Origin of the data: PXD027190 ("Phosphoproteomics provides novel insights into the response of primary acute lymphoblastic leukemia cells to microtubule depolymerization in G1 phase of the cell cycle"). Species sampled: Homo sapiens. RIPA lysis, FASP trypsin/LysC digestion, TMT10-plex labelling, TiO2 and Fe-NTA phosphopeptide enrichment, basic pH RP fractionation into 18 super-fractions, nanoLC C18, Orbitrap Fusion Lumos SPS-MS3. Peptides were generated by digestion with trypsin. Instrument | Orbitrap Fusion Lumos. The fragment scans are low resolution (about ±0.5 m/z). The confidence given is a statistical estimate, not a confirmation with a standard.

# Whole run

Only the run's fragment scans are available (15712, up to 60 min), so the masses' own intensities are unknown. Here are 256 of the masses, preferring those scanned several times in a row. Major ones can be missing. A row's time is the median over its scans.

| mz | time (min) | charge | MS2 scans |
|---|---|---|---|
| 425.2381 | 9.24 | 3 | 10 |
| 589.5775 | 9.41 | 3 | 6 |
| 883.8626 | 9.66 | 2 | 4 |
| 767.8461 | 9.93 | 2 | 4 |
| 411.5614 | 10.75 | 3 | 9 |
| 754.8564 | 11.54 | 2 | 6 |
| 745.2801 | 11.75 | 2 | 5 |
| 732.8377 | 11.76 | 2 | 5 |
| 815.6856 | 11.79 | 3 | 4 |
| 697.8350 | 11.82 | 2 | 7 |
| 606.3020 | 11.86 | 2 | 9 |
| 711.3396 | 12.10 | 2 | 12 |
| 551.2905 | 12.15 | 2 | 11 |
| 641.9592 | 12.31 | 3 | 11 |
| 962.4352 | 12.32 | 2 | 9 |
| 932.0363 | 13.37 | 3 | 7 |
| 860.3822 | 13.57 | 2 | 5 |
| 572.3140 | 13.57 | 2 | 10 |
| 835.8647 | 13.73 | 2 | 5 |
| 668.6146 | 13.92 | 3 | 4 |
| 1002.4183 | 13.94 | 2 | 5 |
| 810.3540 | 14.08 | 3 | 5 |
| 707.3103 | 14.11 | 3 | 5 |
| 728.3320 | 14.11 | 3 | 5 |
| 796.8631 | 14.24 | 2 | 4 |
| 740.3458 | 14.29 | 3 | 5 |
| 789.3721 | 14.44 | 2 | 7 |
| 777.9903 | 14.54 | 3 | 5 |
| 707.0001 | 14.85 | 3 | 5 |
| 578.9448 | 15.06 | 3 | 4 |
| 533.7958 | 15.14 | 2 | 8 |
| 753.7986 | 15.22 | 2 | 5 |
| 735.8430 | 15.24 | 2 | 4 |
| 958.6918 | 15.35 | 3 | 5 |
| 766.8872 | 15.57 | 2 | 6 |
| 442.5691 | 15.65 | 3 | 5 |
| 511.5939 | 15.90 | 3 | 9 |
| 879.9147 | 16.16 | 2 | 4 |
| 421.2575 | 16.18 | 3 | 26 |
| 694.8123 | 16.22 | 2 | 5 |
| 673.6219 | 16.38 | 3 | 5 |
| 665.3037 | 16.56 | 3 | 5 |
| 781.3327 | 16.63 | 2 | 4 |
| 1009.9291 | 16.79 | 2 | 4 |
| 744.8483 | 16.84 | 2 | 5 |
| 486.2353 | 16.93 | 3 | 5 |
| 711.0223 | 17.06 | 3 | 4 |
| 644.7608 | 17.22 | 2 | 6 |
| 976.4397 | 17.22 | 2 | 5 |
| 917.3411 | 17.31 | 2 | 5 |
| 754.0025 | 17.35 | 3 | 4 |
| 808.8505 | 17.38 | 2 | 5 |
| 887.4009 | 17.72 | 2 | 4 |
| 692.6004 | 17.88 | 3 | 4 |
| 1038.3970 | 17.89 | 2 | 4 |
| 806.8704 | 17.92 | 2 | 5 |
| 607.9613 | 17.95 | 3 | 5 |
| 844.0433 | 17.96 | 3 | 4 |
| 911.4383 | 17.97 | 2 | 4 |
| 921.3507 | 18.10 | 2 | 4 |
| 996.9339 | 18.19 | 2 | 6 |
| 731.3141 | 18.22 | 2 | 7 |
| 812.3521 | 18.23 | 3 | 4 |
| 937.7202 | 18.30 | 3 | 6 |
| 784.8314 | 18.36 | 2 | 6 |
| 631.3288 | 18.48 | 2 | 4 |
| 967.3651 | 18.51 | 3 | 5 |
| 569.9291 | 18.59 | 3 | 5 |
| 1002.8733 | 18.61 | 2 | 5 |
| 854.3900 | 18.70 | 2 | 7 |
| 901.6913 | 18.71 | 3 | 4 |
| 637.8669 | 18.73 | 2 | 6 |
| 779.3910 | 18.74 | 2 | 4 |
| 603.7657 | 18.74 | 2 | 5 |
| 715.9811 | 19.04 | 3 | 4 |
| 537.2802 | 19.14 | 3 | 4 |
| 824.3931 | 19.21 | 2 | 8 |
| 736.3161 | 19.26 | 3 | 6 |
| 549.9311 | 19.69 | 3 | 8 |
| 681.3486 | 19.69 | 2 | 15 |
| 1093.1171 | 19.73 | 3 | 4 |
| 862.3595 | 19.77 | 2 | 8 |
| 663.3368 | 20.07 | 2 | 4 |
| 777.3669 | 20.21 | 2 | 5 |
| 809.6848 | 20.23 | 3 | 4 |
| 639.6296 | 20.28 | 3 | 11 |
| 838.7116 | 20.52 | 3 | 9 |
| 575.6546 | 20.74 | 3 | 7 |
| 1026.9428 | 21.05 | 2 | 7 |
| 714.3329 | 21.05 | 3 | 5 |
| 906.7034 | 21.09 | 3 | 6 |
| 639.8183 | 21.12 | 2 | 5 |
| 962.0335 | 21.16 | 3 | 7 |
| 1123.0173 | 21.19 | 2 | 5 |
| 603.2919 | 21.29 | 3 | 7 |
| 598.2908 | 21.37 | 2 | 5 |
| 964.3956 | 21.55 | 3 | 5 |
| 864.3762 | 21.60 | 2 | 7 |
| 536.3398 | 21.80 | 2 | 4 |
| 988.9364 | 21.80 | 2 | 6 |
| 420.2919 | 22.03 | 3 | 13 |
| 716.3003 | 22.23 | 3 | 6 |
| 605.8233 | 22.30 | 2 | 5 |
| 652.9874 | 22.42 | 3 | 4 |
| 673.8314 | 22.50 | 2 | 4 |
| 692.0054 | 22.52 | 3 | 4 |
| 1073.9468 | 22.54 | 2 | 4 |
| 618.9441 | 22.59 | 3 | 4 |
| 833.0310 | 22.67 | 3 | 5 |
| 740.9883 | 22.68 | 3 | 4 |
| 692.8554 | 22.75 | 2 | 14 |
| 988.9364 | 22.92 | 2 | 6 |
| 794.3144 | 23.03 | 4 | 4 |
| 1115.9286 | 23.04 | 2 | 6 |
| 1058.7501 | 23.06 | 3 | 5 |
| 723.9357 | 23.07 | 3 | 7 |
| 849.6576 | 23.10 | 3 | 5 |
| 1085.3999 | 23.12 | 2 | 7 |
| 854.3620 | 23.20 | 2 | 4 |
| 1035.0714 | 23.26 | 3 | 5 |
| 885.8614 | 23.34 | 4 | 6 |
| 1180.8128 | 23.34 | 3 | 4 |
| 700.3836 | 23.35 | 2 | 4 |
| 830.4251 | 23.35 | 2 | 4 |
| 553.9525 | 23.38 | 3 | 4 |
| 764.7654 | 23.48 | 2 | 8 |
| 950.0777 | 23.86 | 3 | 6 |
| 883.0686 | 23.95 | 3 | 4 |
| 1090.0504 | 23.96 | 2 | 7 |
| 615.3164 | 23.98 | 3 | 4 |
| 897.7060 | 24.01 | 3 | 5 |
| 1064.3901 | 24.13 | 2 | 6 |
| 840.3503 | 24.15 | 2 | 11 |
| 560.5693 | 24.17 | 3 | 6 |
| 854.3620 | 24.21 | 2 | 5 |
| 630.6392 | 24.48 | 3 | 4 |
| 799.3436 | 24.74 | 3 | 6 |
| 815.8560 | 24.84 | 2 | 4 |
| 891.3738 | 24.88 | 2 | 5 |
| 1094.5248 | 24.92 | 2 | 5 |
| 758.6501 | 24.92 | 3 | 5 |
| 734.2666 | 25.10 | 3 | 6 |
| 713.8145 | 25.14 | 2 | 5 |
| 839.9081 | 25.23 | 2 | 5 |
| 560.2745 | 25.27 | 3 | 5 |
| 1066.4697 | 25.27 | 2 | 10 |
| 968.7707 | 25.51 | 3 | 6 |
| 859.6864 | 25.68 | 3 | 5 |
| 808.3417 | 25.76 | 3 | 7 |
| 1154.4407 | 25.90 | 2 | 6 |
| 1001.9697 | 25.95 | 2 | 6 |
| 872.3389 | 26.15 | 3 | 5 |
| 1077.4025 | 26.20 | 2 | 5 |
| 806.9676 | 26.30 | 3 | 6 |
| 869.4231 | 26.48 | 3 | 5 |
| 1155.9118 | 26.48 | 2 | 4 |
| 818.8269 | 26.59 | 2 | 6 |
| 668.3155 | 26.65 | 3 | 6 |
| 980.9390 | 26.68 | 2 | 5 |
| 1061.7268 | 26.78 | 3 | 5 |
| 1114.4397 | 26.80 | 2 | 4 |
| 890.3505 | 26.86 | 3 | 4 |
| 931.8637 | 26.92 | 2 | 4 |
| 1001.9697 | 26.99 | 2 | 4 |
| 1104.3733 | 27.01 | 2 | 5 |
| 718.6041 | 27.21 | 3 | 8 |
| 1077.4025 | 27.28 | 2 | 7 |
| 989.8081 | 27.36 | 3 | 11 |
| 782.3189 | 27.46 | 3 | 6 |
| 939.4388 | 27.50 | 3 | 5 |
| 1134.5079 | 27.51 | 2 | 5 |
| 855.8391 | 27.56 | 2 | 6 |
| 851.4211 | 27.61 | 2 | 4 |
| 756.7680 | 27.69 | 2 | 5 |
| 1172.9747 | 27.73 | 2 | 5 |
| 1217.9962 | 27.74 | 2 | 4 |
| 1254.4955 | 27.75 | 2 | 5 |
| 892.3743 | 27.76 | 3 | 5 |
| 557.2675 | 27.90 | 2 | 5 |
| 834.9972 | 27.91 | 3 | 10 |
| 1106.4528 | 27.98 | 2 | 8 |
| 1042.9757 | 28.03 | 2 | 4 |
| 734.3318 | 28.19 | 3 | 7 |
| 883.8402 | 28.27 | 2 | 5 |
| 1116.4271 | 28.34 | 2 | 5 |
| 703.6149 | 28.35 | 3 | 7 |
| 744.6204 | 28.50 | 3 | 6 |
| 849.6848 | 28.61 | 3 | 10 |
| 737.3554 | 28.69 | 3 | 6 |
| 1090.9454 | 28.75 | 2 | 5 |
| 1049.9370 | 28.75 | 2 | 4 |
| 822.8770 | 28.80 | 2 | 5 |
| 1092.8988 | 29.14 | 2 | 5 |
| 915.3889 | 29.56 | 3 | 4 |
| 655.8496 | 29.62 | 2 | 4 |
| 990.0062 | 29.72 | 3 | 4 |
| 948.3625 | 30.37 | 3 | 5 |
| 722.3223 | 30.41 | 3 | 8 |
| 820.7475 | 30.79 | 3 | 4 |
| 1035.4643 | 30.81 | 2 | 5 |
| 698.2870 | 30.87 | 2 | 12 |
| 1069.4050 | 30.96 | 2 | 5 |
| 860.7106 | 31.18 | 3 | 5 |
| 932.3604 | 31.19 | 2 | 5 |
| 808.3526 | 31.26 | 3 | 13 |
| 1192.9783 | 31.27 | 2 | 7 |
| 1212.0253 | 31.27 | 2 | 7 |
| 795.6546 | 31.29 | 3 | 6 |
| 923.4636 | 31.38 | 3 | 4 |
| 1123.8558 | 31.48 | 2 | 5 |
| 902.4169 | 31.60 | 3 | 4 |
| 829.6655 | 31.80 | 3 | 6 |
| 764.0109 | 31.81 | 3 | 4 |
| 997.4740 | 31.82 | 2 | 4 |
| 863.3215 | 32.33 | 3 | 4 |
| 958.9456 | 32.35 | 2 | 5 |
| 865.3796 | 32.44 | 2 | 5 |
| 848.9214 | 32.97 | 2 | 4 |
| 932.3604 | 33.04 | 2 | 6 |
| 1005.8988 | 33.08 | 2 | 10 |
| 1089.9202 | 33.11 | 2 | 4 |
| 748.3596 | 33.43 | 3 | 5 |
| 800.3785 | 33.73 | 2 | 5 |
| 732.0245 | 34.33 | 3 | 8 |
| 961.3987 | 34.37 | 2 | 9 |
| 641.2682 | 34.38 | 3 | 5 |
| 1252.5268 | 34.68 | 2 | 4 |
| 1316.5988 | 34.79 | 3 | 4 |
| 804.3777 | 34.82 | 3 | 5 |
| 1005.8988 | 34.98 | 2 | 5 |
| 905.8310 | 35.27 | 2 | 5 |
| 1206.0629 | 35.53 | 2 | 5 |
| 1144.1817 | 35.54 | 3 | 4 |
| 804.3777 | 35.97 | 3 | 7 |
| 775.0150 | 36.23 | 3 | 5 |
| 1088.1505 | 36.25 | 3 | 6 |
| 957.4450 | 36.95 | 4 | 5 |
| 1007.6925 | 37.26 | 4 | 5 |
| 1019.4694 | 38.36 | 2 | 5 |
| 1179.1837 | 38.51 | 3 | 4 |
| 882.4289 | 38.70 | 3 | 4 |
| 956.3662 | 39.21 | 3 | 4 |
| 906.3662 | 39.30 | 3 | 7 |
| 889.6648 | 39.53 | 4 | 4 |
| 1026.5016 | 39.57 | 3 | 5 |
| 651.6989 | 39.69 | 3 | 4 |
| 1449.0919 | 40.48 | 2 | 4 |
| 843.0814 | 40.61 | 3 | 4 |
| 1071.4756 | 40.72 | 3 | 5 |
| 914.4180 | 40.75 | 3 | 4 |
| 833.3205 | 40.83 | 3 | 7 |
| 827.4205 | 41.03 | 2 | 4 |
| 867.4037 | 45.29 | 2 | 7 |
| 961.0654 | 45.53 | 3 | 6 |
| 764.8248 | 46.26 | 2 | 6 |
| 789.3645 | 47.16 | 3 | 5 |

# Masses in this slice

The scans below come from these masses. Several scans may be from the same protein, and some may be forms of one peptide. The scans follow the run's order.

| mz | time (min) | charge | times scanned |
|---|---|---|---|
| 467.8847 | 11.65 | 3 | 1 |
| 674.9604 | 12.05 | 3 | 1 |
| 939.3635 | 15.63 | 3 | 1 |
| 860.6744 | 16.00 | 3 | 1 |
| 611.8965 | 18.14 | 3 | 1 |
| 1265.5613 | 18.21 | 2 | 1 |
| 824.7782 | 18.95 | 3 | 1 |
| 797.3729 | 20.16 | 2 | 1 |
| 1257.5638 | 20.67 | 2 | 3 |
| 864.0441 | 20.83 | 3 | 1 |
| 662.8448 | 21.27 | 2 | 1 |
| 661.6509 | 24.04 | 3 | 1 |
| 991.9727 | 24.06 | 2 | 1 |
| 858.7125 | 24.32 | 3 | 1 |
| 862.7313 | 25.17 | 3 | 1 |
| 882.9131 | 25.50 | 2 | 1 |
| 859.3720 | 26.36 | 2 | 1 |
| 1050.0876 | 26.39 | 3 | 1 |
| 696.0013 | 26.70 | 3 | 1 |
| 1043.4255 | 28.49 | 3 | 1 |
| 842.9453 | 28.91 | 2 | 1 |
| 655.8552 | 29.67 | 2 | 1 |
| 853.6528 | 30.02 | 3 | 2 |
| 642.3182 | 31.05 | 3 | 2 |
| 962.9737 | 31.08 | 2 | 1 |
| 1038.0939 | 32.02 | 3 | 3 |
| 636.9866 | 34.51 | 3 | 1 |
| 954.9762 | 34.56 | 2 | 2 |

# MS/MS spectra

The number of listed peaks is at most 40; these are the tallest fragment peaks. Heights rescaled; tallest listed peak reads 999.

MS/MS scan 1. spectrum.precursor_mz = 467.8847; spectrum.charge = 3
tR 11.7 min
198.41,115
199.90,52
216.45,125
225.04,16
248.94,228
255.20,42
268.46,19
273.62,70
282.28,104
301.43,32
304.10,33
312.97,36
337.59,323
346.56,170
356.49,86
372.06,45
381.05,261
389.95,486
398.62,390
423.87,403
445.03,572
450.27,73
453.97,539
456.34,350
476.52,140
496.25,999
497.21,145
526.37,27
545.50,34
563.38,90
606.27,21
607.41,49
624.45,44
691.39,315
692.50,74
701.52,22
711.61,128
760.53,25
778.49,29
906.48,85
Annotated peaks: y4+ 496.25; b6-H2O++ 445.03; b6++ 453.97; b5++ 389.95; b4+ 691.39; y4++ 248.94; y4+ 13C 497.21; b2+ 476.52; b3++ 282.28; b3+ 563.38; y6++ 356.49; b6+ 906.48; b4+ 13C 692.50; y5+ 624.45; y5++ 312.97; b5+ 778.49; y5-H3PO4+ 526.37; b5-H2O+ 760.53; y5-H2O+ 606.27
Plausible peptides:
- (tmt)-M(ox)VSQSQPGS(ph)R (very strong, 99%)
Protein: CLIP-associating protein 2 (CLASP2, O75122)

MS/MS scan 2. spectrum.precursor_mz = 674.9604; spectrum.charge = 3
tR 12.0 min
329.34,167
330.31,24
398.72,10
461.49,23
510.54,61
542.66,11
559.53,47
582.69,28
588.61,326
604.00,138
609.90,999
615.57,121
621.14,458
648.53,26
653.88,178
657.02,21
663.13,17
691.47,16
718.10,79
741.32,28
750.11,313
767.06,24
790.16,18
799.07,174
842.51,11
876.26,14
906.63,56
Relative to scan 1, the neutral mass is about 621.23 Da heavier. Recurring here: scan 1's b4+ and b6+. Moved by the same mass, divided by the ion's charge: scan 1's y4++ to 559.53 (y10++ here).
Annotated peaks: b13-H3PO4++ 799.07; y3+ 329.34; y10-H3PO4++ 510.54; b6+ 906.63; y10++ 559.53; b4+ 691.47
Plausible peptides:
- (tmt)-M(ox)VSQSQPGS(ph)RSGS(ph)PGR (weak, 60%)
- (tmt)-M(ox)VSQSQPGSRS(ph)GS(ph)PGR (very weak, 20%)
- (tmt)-M(ox)VSQSQPGS(ph)RS(ph)GSPGR (very weak, 5%)
Protein: CLIP-associating protein 2 (CLASP2, O75122)

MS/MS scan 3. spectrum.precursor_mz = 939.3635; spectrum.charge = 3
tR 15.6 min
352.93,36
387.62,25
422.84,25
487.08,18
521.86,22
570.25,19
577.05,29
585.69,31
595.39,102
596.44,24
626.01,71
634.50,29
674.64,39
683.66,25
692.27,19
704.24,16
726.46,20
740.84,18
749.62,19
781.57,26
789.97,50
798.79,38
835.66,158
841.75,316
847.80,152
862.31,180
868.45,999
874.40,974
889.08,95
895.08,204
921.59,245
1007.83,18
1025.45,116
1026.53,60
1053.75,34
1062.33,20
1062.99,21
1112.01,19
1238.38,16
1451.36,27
Annotated peaks: y16-H3PO4++ 847.80; b7+ 1025.45; b3+ 595.39; b14-H3PO4++ 889.08; b7+ 13C 1026.53; y7++ 352.93; b11+ 1451.36; y9-H3PO4++ 422.84; y12++ 683.66; b3+ 13C 596.44; y20-H3PO4++ 1062.33; b11++ 726.46; b16-H3PO4++ 1007.83
Plausible peptides:
- (tmt)-HLDGEEDGS(ph)SDQS(ph)QAS(ph)GTTGGRR (very weak, 35%)
- (tmt)-HLDGEEDGSS(ph)DQS(ph)QAS(ph)GTTGGRR (very weak, 30%)
- (tmt)-HLDGEEDGS(ph)SDQS(ph)QASGTT(ph)GGRR (very weak, 5%)
Protein: Melanoma-associated antigen D2 (MAGED2, Q9UNF1), if the peptide is right

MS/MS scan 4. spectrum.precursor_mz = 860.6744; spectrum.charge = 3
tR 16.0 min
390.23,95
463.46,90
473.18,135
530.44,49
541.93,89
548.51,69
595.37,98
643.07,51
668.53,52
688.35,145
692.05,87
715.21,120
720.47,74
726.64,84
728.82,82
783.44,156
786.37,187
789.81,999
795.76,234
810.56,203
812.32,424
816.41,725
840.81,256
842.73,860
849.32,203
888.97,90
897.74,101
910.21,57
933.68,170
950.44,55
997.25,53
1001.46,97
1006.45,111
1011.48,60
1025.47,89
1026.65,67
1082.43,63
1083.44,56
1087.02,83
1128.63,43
Annotated peaks: y9-H3PO4+ 816.41; y8+ 786.37; b15++ 933.68; y8-H3PO4+ 688.35; y5-H2O+ 473.18; y7+ 715.21; b14++ 897.74; b3+ 595.37; y10+ 1001.46; y4+ 390.23; b14-H2O++ 888.97; b8++ 541.93; b7+ 1025.47; b11++ 726.64; b18-H2O++ 1087.02; b7+ 13C 1026.65; b8+ 1082.43; y6-H2O+ 530.44
Plausible peptides:
- (tmt)-HLDGEEDGSS(ph)DQSQAS(ph)GTTGGR (very weak, 20%)
- (tmt)-HLDGEEDGSS(ph)DQSQASGT(ph)TGGR (very weak, 20%)
- (tmt)-HLDGEEDGS(ph)SDQSQAS(ph)GTTGGR (very weak, 15%)
- (tmt)-HLDGEEDGS(ph)SDQSQASGT(ph)TGGR (very weak, 15%)
Protein: Melanoma-associated antigen D2 (MAGED2, Q9UNF1), if the peptide is right

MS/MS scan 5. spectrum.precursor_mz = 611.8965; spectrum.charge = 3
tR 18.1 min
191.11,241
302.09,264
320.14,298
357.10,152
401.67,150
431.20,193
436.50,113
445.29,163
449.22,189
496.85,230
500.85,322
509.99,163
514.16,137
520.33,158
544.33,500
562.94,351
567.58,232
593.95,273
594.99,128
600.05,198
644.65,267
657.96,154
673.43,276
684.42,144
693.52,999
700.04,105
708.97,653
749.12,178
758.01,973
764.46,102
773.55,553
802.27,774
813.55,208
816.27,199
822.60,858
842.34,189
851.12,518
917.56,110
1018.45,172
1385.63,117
Annotated peaks: b10++ 693.52; b11++ 758.01; b12++ 822.60; b5+ or b13-H3PO4++ 802.27; b11-H3PO4++ 708.97; b12-H3PO4++ 773.55; b13++ 851.12; b3+ 544.33; b7-H2O++ 500.85; y3+ 320.14; b4+ 673.43; b10-H3PO4++ 644.65; y3-H2O+ 302.09; y2+ 191.11; b12-H2O++ 813.55; y7+ 816.27; y4-H2O+ 431.20; y4+ 449.22; b7+ 1018.45; b6++ 445.29; b7++ 509.99; y5+ 520.33; b9++ 657.96; b10-H2O++ 684.42; b10+ 1385.63
Plausible peptides:
- (tmt)-NAEEESES(ph)EAEEGD (strong, 90%)
- (tmt)-NAEEES(ph)ESEAEEGD (very weak, 10%)
Protein: eIF5-mimic protein 2 (BZW1, Q7L1Q6)

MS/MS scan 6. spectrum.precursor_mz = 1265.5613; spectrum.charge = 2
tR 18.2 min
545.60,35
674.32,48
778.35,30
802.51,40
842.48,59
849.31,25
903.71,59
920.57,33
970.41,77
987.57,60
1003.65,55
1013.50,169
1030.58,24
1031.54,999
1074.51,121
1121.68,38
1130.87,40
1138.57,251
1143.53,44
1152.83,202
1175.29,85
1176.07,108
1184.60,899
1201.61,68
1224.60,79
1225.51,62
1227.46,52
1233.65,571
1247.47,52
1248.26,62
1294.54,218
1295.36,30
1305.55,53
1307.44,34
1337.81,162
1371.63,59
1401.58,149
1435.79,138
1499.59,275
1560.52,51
Annotated peaks: b7+ 1031.54; y15+ 1499.59; y12+ 1138.57; b10-H3PO4+ 1294.54; b7-H2O+ 1013.50; y15-H3PO4+ 1401.58; y10+ 970.41; y8+ 842.48; a7+ 1003.65; y13+ 1305.55; b4+ 674.32; b5+ 802.51; b10-H3PO4+ 13C 1295.36
Plausible peptides:
- (tmt)-VSEEQTQPPS(ph)PAGAGM(ox)STAM(ox)GR (strong, 90%)
Protein: Gamma-interferon-inducible protein 16 (IFI16, Q16666)

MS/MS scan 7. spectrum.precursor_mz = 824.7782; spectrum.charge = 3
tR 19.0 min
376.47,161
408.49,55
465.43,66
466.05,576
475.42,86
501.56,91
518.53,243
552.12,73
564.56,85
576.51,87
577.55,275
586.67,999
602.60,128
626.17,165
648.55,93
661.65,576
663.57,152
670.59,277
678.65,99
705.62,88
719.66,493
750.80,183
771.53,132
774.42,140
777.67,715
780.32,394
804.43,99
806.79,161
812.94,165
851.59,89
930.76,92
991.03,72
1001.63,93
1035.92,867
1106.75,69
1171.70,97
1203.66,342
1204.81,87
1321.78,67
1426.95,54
Annotated peaks: b7-H3PO4++ 586.67; y8+ 1035.92; b4++ 466.05; b9++ 719.66; y10+ 1203.66; b9-H3PO4++ 670.59; y8++ 518.53; y5+ 750.80; b12-H3PO4++ 812.94; y1+ 376.47; y4+ 663.57; y10++ 602.60; b7-H3PO4+ 1171.70; b5+ 1001.63; b4+ 930.76; b5++ 501.56; y6+ 851.59; y3+ 576.51; y10+ 13C 1204.81; y2+ 475.42; b6++ 552.12; y9+ 1106.75; b3++ 408.49
Plausible peptides:
- (tmt)-K(tmt)EVDATS(ph)PAPSTSSTVK(tmt) (strong, 95%)
Protein: Gamma-interferon-inducible protein 16 (IFI16, Q16666)

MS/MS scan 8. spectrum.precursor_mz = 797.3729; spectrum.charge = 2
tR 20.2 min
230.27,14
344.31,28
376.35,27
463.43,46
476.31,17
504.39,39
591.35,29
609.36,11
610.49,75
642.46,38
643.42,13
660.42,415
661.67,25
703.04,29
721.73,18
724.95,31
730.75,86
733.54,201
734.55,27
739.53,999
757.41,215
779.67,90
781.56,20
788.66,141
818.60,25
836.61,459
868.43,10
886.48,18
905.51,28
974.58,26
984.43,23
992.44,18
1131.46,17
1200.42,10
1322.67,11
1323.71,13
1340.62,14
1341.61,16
Annotated peaks: y4+ 739.53; y5+ 836.61; b4-H3PO4+ 660.42; b5-H3PO4+ 757.41; precursor-H2O++ 788.66; y3+ 610.49; y2+ 463.43; b2+ 504.39; b3+ 591.35; y6-H3PO4+ 905.51; b1+ 344.31; y1+ 376.35; y5-H2O+ 818.60; b6+ 984.43; b6-H3PO4+ 886.48; a2+ 476.31
Plausible peptides:
- (tmt)-NC(cam)SS(ph)PEFSK(tmt) (very strong, 98%)
Protein: Copine-1 (CPNE1, Q99829)

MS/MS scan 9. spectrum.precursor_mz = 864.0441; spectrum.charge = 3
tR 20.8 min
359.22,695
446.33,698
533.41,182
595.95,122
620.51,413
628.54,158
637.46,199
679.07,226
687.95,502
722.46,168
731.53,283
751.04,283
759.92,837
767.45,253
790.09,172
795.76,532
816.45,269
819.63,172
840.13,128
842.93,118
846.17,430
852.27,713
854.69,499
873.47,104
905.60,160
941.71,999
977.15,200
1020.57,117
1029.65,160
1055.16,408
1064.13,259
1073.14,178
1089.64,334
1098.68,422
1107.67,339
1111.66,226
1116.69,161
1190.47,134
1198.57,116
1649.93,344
Annotated peaks: y9+ 941.71; b12-H2O++ 759.92; y4+ 446.33; y3+ 359.22; y8+ 854.69; y6+ 620.51; b13+ 1649.93; b19-H2O++ 1107.67; b7+ 1089.64; a4+ or b11-H2O++ 731.53; b13-H2O++ 816.45; b18-H2O++ 1064.13; y7+ 767.45; y11+ 1111.66; b16-H2O++ 977.15; y5+ 533.41; b18++ 1073.14; b17++ 1029.65; b8++ 595.95; b17-H2O++ 1020.57; y12+ 1198.57; b5+ 873.47
Plausible peptides:
- (tmt)-S(ph)QSFNTDTTTSGISSM(ox)SSSPSR (weak, 55%)
- (tmt)-SQS(ph)FNTDTTTSGISSM(ox)SSSPSR (weak, 40%)
Protein: Rapamycin-insensitive companion of mTOR (RICTOR, Q6R327)

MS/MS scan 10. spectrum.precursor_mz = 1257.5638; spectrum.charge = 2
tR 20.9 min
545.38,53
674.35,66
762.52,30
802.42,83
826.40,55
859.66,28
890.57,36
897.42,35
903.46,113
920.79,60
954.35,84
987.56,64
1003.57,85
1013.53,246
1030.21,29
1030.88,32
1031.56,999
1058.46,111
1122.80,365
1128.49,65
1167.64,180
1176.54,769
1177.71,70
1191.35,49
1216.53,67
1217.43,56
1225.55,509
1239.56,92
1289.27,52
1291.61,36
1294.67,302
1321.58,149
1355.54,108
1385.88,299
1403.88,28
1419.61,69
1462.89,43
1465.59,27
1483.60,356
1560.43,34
Relative to scan 6, the neutral mass is about 16.00 Da lighter. Shared peaks include scan 6's b4+, b5+ and b7+. Moved by the same mass: scan 6's y8+ to 826.40, y10+ to 954.35, y15+ to 1483.60.
Annotated peaks: b7+ 1031.56; b9+ 1225.55; y15+ 1483.60; b10-H3PO4+ 1294.67; b7-H2O+ 1013.53; b6+ 903.46; a7+ 1003.57; y10+ 954.35; b5+ 802.42; b4+ 674.35; b8+ 1128.49; y18++ 920.79; y8+ 826.40; b3+ 545.38; b12-H3PO4+ 1462.89; y9+ 897.42; y15-H2O+ 1465.59
Plausible peptides:
- (tmt)-VSEEQTQPPS(ph)PAGAGM(ox)STAMGR (weak, 55%)
- (tmt)-VSEEQTQPPS(ph)PAGAGMSTAM(ox)GR (weak, 45%)
Protein: Gamma-interferon-inducible protein 16 (IFI16, Q16666)

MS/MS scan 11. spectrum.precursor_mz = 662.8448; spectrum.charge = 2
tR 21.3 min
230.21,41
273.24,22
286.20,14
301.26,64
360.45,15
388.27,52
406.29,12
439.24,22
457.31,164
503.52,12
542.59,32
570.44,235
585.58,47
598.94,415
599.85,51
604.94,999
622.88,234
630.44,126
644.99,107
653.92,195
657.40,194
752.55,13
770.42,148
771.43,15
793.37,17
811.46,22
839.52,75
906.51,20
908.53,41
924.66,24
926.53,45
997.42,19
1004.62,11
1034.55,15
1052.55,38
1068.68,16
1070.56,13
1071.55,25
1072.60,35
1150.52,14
Annotated peaks: b4-H3PO4+ 570.44; precursor-H2O++ 653.92; y6+ 657.40; b3-H3PO4+ 457.31; y7+ 770.42; y8-H3PO4+ 839.52; b1+ 301.26; b2+ 388.27; y9-H3PO4+ 926.53; b9-H3PO4+ 1052.55; b8-H3PO4+ 924.66; b7-H3PO4+ 811.46; a1+ 273.24; y7+ 13C 771.43
Plausible peptides:
- (tmt)-ASS(ph)LPGSLQR (very strong, 98%)
Protein: CLIP-associating protein 2 (CLASP2, O75122)

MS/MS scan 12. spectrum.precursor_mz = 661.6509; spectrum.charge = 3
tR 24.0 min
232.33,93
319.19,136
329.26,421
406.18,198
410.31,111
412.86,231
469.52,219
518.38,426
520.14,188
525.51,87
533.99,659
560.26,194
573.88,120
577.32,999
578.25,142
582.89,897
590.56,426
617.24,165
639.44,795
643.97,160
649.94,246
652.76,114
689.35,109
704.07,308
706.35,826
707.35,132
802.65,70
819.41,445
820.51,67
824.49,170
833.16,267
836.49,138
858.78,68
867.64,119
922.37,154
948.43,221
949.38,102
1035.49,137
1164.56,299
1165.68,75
Annotated peaks: y6+ 577.32; b8++ 582.89; y7+ 706.35; b9++ 639.44; b8-H3PO4++ 533.99; y8+ 819.41; b7++ 518.38; b9-H3PO4++ 590.56; b1+ 329.26; b10++ 704.07; b8+ 1164.56; b13++ 833.16; b6-H3PO4++ 412.86; y9+ 948.43; y4+ 406.18; y6-NH3+ 560.26; y5+ 520.14; b6-H3PO4+ 824.49; b6+ 922.37; y6+ 13C 578.25; b7+ 1035.49; y3+ 319.19; b8-H2O++ 573.88; b14-H2O++ 867.64; y8++ 410.31; b4-H2O+ 689.35; y9+ 13C 949.38; b8+ 13C 1165.68; y8+ 13C 820.51
Plausible peptides:
- (tmt)-VPS(ph)NSQLEIEGNSSGR (weak, 50%)
- (tmt)-VPSNS(ph)QLEIEGNSSGR (weak, 50%)
Protein: SWI/SNF-related matrix-associated actin-dependent regulator of chromatin subfamily A member 2 (SMARCA2, P51531)

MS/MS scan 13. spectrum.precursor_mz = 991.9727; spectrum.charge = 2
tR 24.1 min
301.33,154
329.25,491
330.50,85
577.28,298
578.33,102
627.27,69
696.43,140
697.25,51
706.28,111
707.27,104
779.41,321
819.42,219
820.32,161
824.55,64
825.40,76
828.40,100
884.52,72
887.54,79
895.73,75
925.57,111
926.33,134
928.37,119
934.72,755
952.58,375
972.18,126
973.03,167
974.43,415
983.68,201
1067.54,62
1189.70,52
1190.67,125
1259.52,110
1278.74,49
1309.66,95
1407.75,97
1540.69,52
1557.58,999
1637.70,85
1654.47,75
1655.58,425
Annotated peaks: y14+ 1557.58; b1+ 329.25; y14++ 779.41; y6+ 577.28; y8+ 819.42; a1+ 301.33; b5-H3PO4+ 696.43; y7+ 706.28; b9-H2O+ 1259.52; y6+ 13C 578.33; y15-NH3+ 1637.70; b4+ 627.27; b6-H3PO4+ 824.55; y14-NH3+ 1540.69; y11+ 1189.70; b5-H3PO4+ 13C 697.25
Plausible peptides:
- (tmt)-VPSNS(ph)QLEIEGNSSGR (moderate, 75%)
- (tmt)-VPS(ph)NSQLEIEGNSSGR (very weak, 20%)
Protein: SWI/SNF-related matrix-associated actin-dependent regulator of chromatin subfamily A member 2 (SMARCA2, P51531)

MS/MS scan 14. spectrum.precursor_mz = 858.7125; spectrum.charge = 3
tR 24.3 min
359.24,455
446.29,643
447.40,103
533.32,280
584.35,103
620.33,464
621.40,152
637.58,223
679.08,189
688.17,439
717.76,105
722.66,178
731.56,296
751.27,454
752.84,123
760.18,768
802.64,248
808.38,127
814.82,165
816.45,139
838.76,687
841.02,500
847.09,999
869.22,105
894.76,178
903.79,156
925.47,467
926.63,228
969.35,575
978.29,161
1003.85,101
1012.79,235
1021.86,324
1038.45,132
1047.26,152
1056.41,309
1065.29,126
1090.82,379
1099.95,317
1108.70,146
Annotated peaks: y4+ 446.29; y16++ 841.02; y9+ 925.47; y6+ 620.33; y3+ 359.24; y7+ 751.27; y19++ or b17++ 1021.86; b11-H2O++ 731.56; y5+ 533.32; y9+ 13C 926.63; b16++ 978.29; y6+ 13C 621.40; b19++ 1108.70; b13-H2O++ 816.45; y10+ 1038.45; b18++ or y20++ 1065.29; b14++ 869.22; y4+ 13C 447.40
Plausible peptides:
- (tmt)-SQSFNTDTTTS(ph)GISSMSSSPSR (weak, 40%)
- (tmt)-SQSFNTDT(ph)TTSGISSMSSSPSR (very weak, 15%)
- (tmt)-SQSFNTDTTT(ph)SGISSMSSSPSR (very weak, 10%)
- (tmt)-SQSFNTDTT(ph)TSGISSMSSSPSR (very weak, 10%)
Protein: Rapamycin-insensitive companion of mTOR (RICTOR, Q6R327), if the peptide is right

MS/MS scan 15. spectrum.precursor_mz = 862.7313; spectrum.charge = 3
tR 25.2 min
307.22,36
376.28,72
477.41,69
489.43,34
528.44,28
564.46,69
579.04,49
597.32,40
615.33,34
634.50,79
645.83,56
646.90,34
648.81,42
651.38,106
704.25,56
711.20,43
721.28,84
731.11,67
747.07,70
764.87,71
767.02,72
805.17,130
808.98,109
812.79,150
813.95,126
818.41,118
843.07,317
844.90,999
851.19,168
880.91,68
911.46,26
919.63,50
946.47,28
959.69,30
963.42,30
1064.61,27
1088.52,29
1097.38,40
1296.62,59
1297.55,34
Annotated peaks: y4+ 651.38; b5+ 721.28; y1+ 376.28; y2+ 477.41; y3+ 564.46; b11+ 1296.62; y10++ 645.83; b17-H3PO4++ 919.63; b11++ 648.81; y8-H3PO4++ 489.43; b11+ 13C 1297.55; y7+ 946.47
Plausible peptides:
- (tmt)-FSGISGC(cam)SDGVSQEGS(ph)ASSTK(tmt) (weak, 60%)
- (tmt)-FSGISGC(cam)SDGVSQEGSAS(ph)STK(tmt) (very weak, 15%)
- (tmt)-FSGISGC(cam)SDGVS(ph)QEGSASSTK(tmt) (very weak, 5%)
Protein: Rapamycin-insensitive companion of mTOR (RICTOR, Q6R327)

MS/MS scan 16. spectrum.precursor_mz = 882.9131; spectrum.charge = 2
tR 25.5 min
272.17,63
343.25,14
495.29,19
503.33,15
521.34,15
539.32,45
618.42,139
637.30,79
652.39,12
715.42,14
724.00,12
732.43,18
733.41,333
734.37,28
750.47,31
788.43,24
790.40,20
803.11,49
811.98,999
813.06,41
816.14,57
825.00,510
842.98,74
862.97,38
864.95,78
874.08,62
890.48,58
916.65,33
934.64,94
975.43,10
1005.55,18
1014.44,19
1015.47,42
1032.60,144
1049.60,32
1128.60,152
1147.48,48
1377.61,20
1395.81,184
Annotated peaks: b4+ 733.41; b11-H3PO4+ 1395.81; b8+ 1128.60; y9+ 1032.60; b3+ 618.42; y9-H3PO4+ 934.64; y5+ 637.30; y2+ 272.17; precursor-H2O++ 874.08; y10+ 1147.48; y5-H3PO4+ 539.32; y10-H3PO4+ 1049.60; y6+ 750.47; b4+ 13C 734.37; b5+ 790.40; y6-H2O+ 732.43; b2+ 503.33; b4-H2O+ 715.42; b1+ 343.25; y6-H3PO4+ 652.39
Plausible peptides:
- (tmt)-LC(cam)DDGPQLPTS(ph)PR (strong, 95%)
Protein: Vinexin (SORBS3, O60504)

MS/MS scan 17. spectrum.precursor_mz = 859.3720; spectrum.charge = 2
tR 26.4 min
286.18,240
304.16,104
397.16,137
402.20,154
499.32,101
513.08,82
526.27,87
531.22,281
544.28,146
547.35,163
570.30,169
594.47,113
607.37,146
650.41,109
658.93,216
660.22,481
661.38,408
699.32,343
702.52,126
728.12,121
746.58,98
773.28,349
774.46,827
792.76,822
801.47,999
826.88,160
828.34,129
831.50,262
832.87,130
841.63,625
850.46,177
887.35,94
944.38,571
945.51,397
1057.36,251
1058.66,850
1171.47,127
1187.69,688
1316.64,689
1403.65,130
Annotated peaks: b8+ 1058.66; b5+ 774.46; b10+ 1316.64; b9+ 1187.69; y8+ 944.38; y5+ 660.22; y6+ 773.28; y4+ 531.22; b6+ 831.50; y9+ 1057.36; precursor-H2O++ 850.46; b3+ 547.35; y3+ 402.20; b11+ 1403.65; y10+ 1171.47; y3-H3PO4+ 304.16; y7+ 887.35; y4-H2O+ 513.08
Plausible peptides:
- (tmt)-ESTNLGNLEESS(ph)E (very strong, 98%)
Protein: Rab proteins geranylgeranyltransferase component A 1 (CHM, P24386)

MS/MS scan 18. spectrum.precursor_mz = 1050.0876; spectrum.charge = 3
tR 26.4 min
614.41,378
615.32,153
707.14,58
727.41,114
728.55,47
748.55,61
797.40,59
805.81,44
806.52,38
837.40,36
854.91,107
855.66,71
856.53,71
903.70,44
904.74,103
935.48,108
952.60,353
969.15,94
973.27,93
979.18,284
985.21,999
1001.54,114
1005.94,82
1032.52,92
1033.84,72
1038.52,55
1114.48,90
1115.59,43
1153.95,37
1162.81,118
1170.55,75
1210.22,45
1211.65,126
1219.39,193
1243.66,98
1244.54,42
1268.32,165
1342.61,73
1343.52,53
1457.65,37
Annotated peaks: -
Plausible peptides: not identified

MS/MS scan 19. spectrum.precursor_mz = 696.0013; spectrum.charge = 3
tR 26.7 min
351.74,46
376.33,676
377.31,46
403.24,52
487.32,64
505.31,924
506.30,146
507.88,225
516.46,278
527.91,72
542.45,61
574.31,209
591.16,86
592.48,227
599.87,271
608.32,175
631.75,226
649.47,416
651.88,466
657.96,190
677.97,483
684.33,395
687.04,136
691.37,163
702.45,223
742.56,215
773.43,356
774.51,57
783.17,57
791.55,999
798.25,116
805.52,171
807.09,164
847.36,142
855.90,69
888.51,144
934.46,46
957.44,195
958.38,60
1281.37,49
Annotated peaks: b13++ 791.55; y2+ 505.31; y1+ 376.33; b12-H3PO4++ 649.47; b7+ 773.43; y6++ 516.46; y7++ 599.87; b11-H3PO4++ 592.48; b6+ 702.45; b13-H3PO4++ 742.56; b4+ 574.31; b9-H3PO4+ 957.44; y8-H3PO4++ 608.32; y4+ 805.52; b14-H3PO4++ 807.09; y3+ 691.37; y2+ 13C 506.30; b8+ 888.51; b14-H2O++ or b14-NH3++ 847.36; b10-H3PO4++ 527.91; b14++ 855.90; y2-H2O+ 487.32; b9-H3PO4+ 13C 958.38; b7+ 13C 774.51; y4++ 403.24; b6++ 351.74; y1+ 13C 377.31; y5+ 934.46
Plausible peptides:
- (tmt)-SGSIGAADS(ph)PENWEK(tmt) (very strong, 99%)
Protein: Abasic site processing protein HMCES (HMCES, Q96FZ2)

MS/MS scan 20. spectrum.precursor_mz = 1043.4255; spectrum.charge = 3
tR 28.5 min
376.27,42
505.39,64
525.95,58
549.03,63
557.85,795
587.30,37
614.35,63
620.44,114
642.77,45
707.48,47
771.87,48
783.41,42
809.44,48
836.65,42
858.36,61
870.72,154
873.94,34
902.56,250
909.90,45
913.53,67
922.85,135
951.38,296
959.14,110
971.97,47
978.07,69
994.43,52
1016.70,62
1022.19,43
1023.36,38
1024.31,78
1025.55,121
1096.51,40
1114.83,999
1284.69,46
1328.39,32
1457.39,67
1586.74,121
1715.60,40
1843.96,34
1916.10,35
Annotated peaks: y7+ 1114.83; y7++ 557.85; b14++ 951.38; b14-H3PO4++ 902.56; y5+ 870.72; b13++ 922.85; b11+ 1586.74; y3+ 620.44; b15-H3PO4++ 959.14; y2+ 505.39; y8++ 614.35; b12++ 858.36; b12-H3PO4++ 809.44; y11++ 771.87; y10++ 707.48; y9+ 1284.69; y12++ 836.65; y4+ 783.41; y1+ 376.27; b12+ 1715.60; y7-H2O+ 1096.51; b4+ 587.30; b13-H3PO4++ 873.94
Plausible peptides:
- (tmt)-QASAS(ph)YDS(ph)EEEEEGLPM(ox)SYDEK(tmt) (weak, 40%)
- (tmt)-QASAS(ph)Y(ph)DSEEEEEGLPM(ox)SYDEK(tmt) (very weak, 25%)
- (tmt)-QASASY(ph)DS(ph)EEEEEGLPM(ox)SYDEK(tmt) (very weak, 20%)
- (tmt)-QAS(ph)AS(ph)YDSEEEEEGLPM(ox)SYDEK(tmt) (very weak, 5%)
Protein: Bromodomain-containing protein 3 (BRD3, Q15059)

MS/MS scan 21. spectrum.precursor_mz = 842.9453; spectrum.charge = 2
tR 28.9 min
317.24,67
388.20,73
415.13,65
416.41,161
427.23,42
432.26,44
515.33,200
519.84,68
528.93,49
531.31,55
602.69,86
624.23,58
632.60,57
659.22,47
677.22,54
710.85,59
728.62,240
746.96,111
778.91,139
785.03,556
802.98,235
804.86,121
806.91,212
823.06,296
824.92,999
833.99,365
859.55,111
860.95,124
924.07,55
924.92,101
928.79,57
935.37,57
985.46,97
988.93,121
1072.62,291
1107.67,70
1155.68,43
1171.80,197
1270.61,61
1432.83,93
Annotated peaks: precursor-H2O++ 833.99; y11-H3PO4+ 1072.62; b3+ 515.33; y12-H3PO4+ 1171.80; b2+ 416.41; y8+ 859.55; y10-H3PO4+ 985.46; a2+ 388.20; b1+ 317.24; y13-H3PO4+ 1270.61; y6+ 632.60; y5+ 531.31; y4+ 432.26; b10-H3PO4+ 1155.68
Plausible peptides:
- (tmt)-SVVSGS(ph)INTVLGSR (strong, 90%)
- (tmt)-SVVSGSINT(ph)VLGSR (very weak, 5%)
Protein: Perilipin-2 (PLIN2, Q99541)

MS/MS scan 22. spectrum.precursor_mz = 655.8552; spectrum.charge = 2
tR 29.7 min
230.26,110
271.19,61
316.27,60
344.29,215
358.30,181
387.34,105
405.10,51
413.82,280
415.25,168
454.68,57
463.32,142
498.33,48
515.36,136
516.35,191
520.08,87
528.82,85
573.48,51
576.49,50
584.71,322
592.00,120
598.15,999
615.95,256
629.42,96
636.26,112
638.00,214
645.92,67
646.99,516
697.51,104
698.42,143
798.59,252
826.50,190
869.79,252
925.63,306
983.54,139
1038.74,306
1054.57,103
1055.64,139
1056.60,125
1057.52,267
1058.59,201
Annotated peaks: precursor-H2O++ 646.99; b7-H3PO4+ 925.63; b8-H3PO4+ 1038.74; y7-H3PO4+ 798.59; b1+ 344.29; b3+ 516.35; b6-H3PO4+ 826.50; b2+ 415.25; b5-H3PO4+ 698.42; y4+ 515.36; y3+ or a2+ 387.34; y6-H3PO4+ 697.51; b4+ 629.42; y2-NH3+ 271.19; a1+ 316.27
Plausible peptides:
- (tmt)-NATLS(ph)QVLR (very strong, 99%)
Protein: Protein FAM114A2 (FAM114A2, Q9NRY5)

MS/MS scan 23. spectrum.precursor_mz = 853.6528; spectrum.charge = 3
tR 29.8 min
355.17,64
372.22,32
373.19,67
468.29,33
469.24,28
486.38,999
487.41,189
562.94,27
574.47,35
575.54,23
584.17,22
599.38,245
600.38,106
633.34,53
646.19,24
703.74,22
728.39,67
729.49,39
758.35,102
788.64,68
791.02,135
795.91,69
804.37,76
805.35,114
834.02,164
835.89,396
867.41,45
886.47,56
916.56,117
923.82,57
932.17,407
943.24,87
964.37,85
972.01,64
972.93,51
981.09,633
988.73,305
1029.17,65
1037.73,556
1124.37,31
Annotated peaks: y4+ 486.38; b13++ 981.09; b14++ 1037.73; b13-H3PO4++ 932.17; b14-H3PO4++ 988.73; y5+ 599.38; y4+ 13C 487.41; b12++ 916.56; y5+ 13C 600.38; b6+ 964.37; y6+ 728.39; b13-H2O++ 972.01; b3+ 633.34; b12-H3PO4++ 867.41; y6+ 13C 729.49; y4-H2O+ 468.29; y3-NH3+ 372.22; b7+ 1124.37; b9++ 703.74
Plausible peptides:
- (tmt)-QDC(cam)C(cam)GNC(cam)S(ph)DS(ph)EEELPTRL (strong, 90%)
Protein: G protein-coupled receptor kinase 6 (GRK6, P43250)

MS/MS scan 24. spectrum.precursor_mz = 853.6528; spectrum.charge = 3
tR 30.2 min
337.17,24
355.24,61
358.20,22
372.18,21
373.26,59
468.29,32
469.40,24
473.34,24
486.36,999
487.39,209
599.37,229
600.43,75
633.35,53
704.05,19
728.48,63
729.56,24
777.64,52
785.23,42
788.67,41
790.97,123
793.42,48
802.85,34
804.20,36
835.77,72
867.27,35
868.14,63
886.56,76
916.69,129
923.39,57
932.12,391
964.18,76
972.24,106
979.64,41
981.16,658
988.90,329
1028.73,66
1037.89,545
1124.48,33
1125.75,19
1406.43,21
The same precursor as scan 23 and at about the same time. The peaks in common include scan 23's b3+, b7+, b12++, b13++, y4+, y5+ and y6+.
Annotated peaks: y4+ 486.36; b13++ 981.16; b13-H3PO4++ 932.12; y5+ 599.37; y4+ 13C 487.39; b12++ 916.69; b13-H2O++ or b13-NH3++ 972.24; y15++ 964.18; y5+ 13C 600.43; y6+ 728.48; b3+ 633.35; b4+ 793.42; b12-H3PO4++ 867.27; b11-H3PO4++ 802.85; b7+ 1124.48; y4-H2O+ 468.29; b2+ 473.34; y6+ 13C 729.56; b1+ 358.20; y3-NH3+ 372.18; b9+ 1406.43
Plausible peptides:
- (tmt)-QDC(cam)C(cam)GNC(cam)S(ph)DS(ph)EEELPTRL (very strong, 99%)
Protein: G protein-coupled receptor kinase 6 (GRK6, P43250)

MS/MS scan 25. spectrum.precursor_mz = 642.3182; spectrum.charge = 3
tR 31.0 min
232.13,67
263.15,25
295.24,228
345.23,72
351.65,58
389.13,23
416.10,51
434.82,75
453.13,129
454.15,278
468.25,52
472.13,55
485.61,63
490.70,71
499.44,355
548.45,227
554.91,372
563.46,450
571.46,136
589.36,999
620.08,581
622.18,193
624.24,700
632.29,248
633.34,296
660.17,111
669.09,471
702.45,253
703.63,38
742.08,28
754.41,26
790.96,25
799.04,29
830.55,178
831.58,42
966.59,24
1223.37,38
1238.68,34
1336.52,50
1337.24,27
Annotated peaks: y5+ 589.36; b9-H3PO4++ 620.08; b9++ 669.09; b8-H3PO4++ 563.46; b7-H3PO4++ 499.44; y6+ 702.45; y5++ 295.24; b7++ 548.45; y7+ 830.55; b3+ 571.46; b9-H2O++ 660.17; b6-H3PO4++ 434.82; y2+ 232.13; y6++ 351.65; y7++ 416.10; y7+ 13C 831.58; y6+ 13C 703.63; b9-H3PO4+ 1238.68; b5-H3PO4+ 754.41; b6+ 966.59
Plausible peptides:
- (tmt)-DLIS(ph)NNEQLPM(ox)LGR (very strong, 99%)
Protein: HLA class II histocompatibility antigen gamma chain (CD74, P04233)

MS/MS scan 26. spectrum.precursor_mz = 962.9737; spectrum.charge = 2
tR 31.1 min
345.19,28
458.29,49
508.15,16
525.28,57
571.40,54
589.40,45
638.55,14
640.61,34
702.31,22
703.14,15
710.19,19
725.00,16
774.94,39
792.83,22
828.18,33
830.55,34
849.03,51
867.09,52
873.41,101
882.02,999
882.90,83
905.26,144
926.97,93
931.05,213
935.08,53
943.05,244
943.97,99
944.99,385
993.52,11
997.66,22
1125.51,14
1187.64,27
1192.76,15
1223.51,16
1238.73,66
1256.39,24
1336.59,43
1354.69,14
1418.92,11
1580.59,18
Same neutral mass as scan 25, at another charge and at about the same time. Shared peaks include that scan's b3+, y5+, y6+ and y7+.
Annotated peaks: b9-H3PO4+ 1238.73; b3+ 571.40; b2+ 458.29; y5+ 589.40; y7+ 830.55; y10+ 1187.64; b7-H3PO4+ 997.66; y6+ 702.31; b8+ 1223.51; b8-H3PO4+ 1125.51
Plausible peptides:
- (tmt)-DLIS(ph)NNEQLPM(ox)LGR (strong, 90%)
Protein: HLA class II histocompatibility antigen gamma chain (CD74, P04233)

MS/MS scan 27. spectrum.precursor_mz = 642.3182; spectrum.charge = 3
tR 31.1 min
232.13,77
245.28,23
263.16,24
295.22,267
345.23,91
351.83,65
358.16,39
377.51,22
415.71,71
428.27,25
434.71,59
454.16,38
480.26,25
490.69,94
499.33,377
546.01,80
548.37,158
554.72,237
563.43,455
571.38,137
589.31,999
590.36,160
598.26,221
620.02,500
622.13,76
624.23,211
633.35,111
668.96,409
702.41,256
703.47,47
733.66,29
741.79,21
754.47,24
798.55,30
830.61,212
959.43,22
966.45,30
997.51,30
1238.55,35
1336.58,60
The same precursor as scan 25 and at about the same time. Recurring here: that scan's b9++, y2+, y5+, y5++, y6+, y6++, y7+ and y7++.
Annotated peaks: y5+ 589.31; b9-H3PO4++ 620.02; b8-H3PO4++ 563.43; b9++ 668.96; b7-H3PO4++ 499.33; y5++ 295.22; y6+ 702.41; y7+ 830.61; y5+ 13C 590.36; b7++ 548.37; b3+ 571.38; y3+ or b1+ 345.23; y2+ 232.13; y7++ 415.71; y6++ 351.83; b6-H3PO4++ 434.71; y6+ 13C 703.47; b9-H3PO4+ 1238.55; b12-H3PO4++ 798.55; b6+ 966.45; b7-H3PO4+ 997.51; y8++ 480.26; b5-H3PO4+ 754.47; y8+ 959.43
Plausible peptides:
- (tmt)-DLIS(ph)NNEQLPM(ox)LGR (very strong, 99%)
Protein: HLA class II histocompatibility antigen gamma chain (CD74, P04233)

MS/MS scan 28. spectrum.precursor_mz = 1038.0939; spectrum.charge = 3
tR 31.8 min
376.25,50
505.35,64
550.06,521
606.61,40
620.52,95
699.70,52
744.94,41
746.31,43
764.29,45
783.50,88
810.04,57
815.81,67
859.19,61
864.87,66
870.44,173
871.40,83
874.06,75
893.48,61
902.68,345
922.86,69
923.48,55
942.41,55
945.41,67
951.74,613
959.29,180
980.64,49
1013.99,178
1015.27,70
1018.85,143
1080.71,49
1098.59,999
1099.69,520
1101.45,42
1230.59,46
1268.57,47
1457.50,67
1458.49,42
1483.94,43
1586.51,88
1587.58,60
Annotated peaks: y7+ 1098.59; b14++ 951.74; y7++ 550.06; y7+ 13C 1099.69; b14-H3PO4++ 902.68; b15-H3PO4++ 959.29; y5+ 870.44; y3+ 620.52; b11+ 1586.51; y4+ 783.50; y5+ 13C 871.40; b13-H3PO4++ 874.06; b13++ 922.86; b10+ 1457.50; y2+ 505.35; b11+ 13C 1587.58; b14-H2O++ 942.41; y1+ 376.25; y9+ 1268.57; b9-H3PO4+ 1230.59; b10+ 13C 1458.49; b8-H3PO4+ 1101.45; b11-H3PO4++ 744.94
Plausible peptides:
- (tmt)-QAS(ph)AS(ph)YDSEEEEEGLPMSYDEK(tmt) (weak, 45%)
- (tmt)-QASAS(ph)YDS(ph)EEEEEGLPMSYDEK(tmt) (very weak, 15%)
- (tmt)-QAS(ph)ASYDS(ph)EEEEEGLPMSYDEK(tmt) (very weak, 15%)
- (tmt)-QASAS(ph)Y(ph)DSEEEEEGLPMSYDEK(tmt) (very weak, 10%)
Protein: Bromodomain-containing protein 3 (BRD3, Q15059)

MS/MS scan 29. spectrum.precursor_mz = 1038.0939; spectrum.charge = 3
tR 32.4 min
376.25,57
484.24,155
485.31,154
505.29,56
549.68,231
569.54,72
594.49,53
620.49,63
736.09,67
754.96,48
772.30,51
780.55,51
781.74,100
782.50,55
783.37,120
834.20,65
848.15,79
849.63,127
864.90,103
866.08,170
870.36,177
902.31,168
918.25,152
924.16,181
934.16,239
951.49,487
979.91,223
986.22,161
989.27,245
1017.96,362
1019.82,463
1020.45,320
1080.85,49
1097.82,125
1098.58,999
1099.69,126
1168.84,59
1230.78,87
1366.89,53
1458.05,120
Annotated peaks: y7+ 1098.58; b14++ 951.49; y7++ 549.68; y5+ 870.36; b14-H3PO4++ 902.31; y7+ 13C 1099.69; y4+ 783.37; b4-H3PO4+ 569.54; b5+ 834.20; y3+ 620.49; y1+ 376.25; y2+ 505.29; y11-H2O++ 754.96
Plausible peptides:
- (tmt)-QAS(ph)AS(ph)YDSEEEEEGLPMSYDEK(tmt) (very weak, 35%)
- (tmt)-QAS(ph)ASYDS(ph)EEEEEGLPMSYDEK(tmt) (very weak, 25%)
- (tmt)-QASAS(ph)YDS(ph)EEEEEGLPMSYDEK(tmt) (very weak, 20%)
Protein: Bromodomain-containing protein 3 (BRD3, Q15059), if the peptide is right

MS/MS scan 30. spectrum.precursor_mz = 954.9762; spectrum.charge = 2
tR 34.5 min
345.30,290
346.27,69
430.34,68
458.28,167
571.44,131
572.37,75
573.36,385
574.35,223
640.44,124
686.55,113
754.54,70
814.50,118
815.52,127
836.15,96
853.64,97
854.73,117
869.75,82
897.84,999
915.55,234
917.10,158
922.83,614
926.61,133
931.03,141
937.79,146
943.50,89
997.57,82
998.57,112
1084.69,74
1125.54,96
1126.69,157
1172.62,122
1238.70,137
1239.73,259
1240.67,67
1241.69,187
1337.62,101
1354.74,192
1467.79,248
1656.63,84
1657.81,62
Against scan 25, this peptide measures about 15.99 Da lighter. The peaks in common include scan 25's b3+. Moved by the same mass: scan 25's y5+ to 573.36, y6+ to 686.55, y7+ to 814.50.
Annotated peaks: y5+ 573.36; y3+ or b1+ 345.30; b2+ or y4-H2O+ 458.28; b9-H3PO4+ 1238.70; y8-NH3+ 926.61; b3+ 571.44; b4-H3PO4+ 640.44; y7+ 814.50; y6+ 686.55; b8-H3PO4+ 1125.54; y8+ 943.50; b7-H3PO4+ 997.57; b5-H3PO4+ 754.54; a2+ 430.34; y11-H3PO4+ 1240.67
Plausible peptides:
- (tmt)-DLIS(ph)NNEQLPMLGR (very strong, 99%)
Protein: HLA class II histocompatibility antigen gamma chain (CD74, P04233)

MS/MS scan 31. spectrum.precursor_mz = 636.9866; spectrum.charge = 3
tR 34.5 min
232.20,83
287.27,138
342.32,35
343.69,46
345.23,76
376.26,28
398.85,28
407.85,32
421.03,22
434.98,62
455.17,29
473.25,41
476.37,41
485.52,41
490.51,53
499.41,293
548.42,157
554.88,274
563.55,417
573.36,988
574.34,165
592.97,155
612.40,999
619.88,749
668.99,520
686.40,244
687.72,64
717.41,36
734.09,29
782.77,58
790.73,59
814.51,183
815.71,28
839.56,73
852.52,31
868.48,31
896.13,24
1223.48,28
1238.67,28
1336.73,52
The same neutral mass as scan 30, at another charge and at about the same time. Shared peaks include scan 30's y5+, y6+ and y7+.
Annotated peaks: b8++ 612.40; y5+ 573.36; b9-H3PO4++ 619.88; b9++ 668.99; b8-H3PO4++ 563.55; b7-H3PO4++ 499.41; y6+ 686.40; y7+ 814.51; y5+ 13C 574.34; b7++ 548.42; y5++ 287.27; y2+ 232.20; b12++ 839.56; b12-H3PO4++ 790.73; b9+ 1336.73; y6++ 343.69; y4+ 476.37; y7++ 407.85; b5+ 852.52; b6-H3PO4+ 868.48; b9-H3PO4+ 1238.67; y7-H2O++ 398.85; y7+ 13C 815.71; b8+ 1223.48
Plausible peptides:
- (tmt)-DLIS(ph)NNEQLPMLGR (very strong, 99%)
Protein: HLA class II histocompatibility antigen gamma chain (CD74, P04233)

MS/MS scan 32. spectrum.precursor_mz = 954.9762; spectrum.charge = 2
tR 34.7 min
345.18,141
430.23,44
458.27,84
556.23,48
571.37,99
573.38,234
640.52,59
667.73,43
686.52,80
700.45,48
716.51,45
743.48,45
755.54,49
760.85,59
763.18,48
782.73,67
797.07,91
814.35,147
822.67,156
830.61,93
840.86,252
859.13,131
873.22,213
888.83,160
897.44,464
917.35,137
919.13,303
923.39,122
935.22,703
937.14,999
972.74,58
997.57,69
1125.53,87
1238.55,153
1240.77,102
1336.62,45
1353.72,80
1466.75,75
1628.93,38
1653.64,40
Same precursor as scan 30 and at about the same time. Shared peaks include scan 30's b3+, y5+, y6+ and y7+.
Annotated peaks: y5+ 573.38; b9-H3PO4+ 1238.55; y7+ 814.35; y3+ or b1+ 345.18; b3+ 571.37; b8-H3PO4+ 1125.53; b2+ 458.27; y6+ 686.52; y12-H3PO4+ 1353.72; b7-H3PO4+ 997.57; b4-H3PO4+ 640.52; y5-NH3+ 556.23; b9+ 1336.62; a2+ 430.23
Plausible peptides:
- (tmt)-DLIS(ph)NNEQLPMLGR (very strong, 99%)
Protein: HLA class II histocompatibility antigen gamma chain (CD74, P04233)

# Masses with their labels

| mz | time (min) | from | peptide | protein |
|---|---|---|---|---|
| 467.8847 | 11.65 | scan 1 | (tmt)-M(ox)VSQSQPGS(ph)R | CLASP2 |
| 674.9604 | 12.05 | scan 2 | (tmt)-M(ox)VSQSQPGS(ph)RSGS(ph)PGR (site uncertain) | CLASP2 |
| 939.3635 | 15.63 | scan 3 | (tmt)-HLDGEEDGS(ph)SDQS(ph)QAS(ph)GTTGGRR (only a guess) | MAGED2, if the peptide is right |
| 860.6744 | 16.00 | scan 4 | (tmt)-HLDGEEDGSS(ph)DQSQAS(ph)GTTGGR (only a guess) | MAGED2, if the peptide is right |
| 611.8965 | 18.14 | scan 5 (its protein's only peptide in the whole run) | (tmt)-NAEEESES(ph)EAEEGD (site uncertain) | BZW1 (rests on one peptide) |
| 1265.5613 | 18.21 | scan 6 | (tmt)-VSEEQTQPPS(ph)PAGAGM(ox)STAM(ox)GR | IFI16 |
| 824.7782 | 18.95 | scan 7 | (tmt)-K(tmt)EVDATS(ph)PAPSTSSTVK(tmt) | IFI16 |
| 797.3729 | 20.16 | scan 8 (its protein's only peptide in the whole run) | (tmt)-NC(cam)SS(ph)PEFSK(tmt) | CPNE1 (rests on one peptide) |
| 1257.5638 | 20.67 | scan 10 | (tmt)-VSEEQTQPPS(ph)PAGAGM(ox)STAMGR (site uncertain) | IFI16 |
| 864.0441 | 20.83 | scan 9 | (tmt)-S(ph)QSFNTDTTTSGISSM(ox)SSSPSR (site uncertain) | RICTOR |
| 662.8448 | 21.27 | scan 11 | (tmt)-ASS(ph)LPGSLQR | CLASP2 |
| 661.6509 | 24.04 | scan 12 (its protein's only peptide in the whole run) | (tmt)-VPS(ph)NSQLEIEGNSSGR (site uncertain) | SMARCA2 (rests on one peptide) |
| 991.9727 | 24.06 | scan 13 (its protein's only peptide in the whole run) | (tmt)-VPSNS(ph)QLEIEGNSSGR (site uncertain) | SMARCA2 (rests on one peptide) |
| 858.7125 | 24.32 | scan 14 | (tmt)-SQSFNTDTTTS(ph)GISSMSSSPSR (only a guess) | RICTOR, if the peptide is right |
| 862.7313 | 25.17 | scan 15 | (tmt)-FSGISGC(cam)SDGVSQEGS(ph)ASSTK(tmt) (site uncertain) | RICTOR |
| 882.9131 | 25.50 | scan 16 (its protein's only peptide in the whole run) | (tmt)-LC(cam)DDGPQLPTS(ph)PR | SORBS3 (rests on one peptide) |
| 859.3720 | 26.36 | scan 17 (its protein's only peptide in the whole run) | (tmt)-ESTNLGNLEESS(ph)E | CHM (rests on one peptide) |
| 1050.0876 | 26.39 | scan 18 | not assigned | - |
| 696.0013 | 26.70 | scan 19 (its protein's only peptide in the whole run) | (tmt)-SGSIGAADS(ph)PENWEK(tmt) | HMCES (rests on one peptide) |
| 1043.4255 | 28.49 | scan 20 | (tmt)-QASAS(ph)YDS(ph)EEEEEGLPM(ox)SYDEK(tmt) (site uncertain) | BRD3 |
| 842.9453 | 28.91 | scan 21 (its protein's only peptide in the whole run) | (tmt)-SVVSGS(ph)INTVLGSR (site uncertain) | PLIN2 (rests on one peptide) |
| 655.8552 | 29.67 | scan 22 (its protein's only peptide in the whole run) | (tmt)-NATLS(ph)QVLR | FAM114A2 (rests on one peptide) |
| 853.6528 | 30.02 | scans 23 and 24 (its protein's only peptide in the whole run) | (tmt)-QDC(cam)C(cam)GNC(cam)S(ph)DS(ph)EEELPTRL | GRK6 (rests on one peptide) |
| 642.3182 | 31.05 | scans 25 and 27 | (tmt)-DLIS(ph)NNEQLPM(ox)LGR | CD74 |
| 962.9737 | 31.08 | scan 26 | (tmt)-DLIS(ph)NNEQLPM(ox)LGR | CD74 |
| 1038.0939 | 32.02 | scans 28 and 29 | (tmt)-QAS(ph)AS(ph)YDSEEEEEGLPMSYDEK(tmt) (site uncertain) | BRD3 |
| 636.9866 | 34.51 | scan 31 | (tmt)-DLIS(ph)NNEQLPMLGR | CD74 |
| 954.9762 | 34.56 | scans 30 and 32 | (tmt)-DLIS(ph)NNEQLPMLGR | CD74 |

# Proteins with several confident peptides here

- Scans 1, 2 and 11: 3 peptides of CLIP-associating protein 2 (CLASP2, O75122). These scans cover residues 358-367 and 451-466 of its 1294 residues.
- Scans 6, 7 and 10: 2 peptides of Gamma-interferon-inducible protein 16 (IFI16, Q16666). These scans cover residues 100-116 and 144-165 of its 785 residues.
- Scans 9 and 15: 2 peptides of Rapamycin-insensitive companion of mTOR (RICTOR, Q6R327). These scans cover residues 1217-1238 and 1570-1590 of its 1708 residues. Scan 14 may belong here too.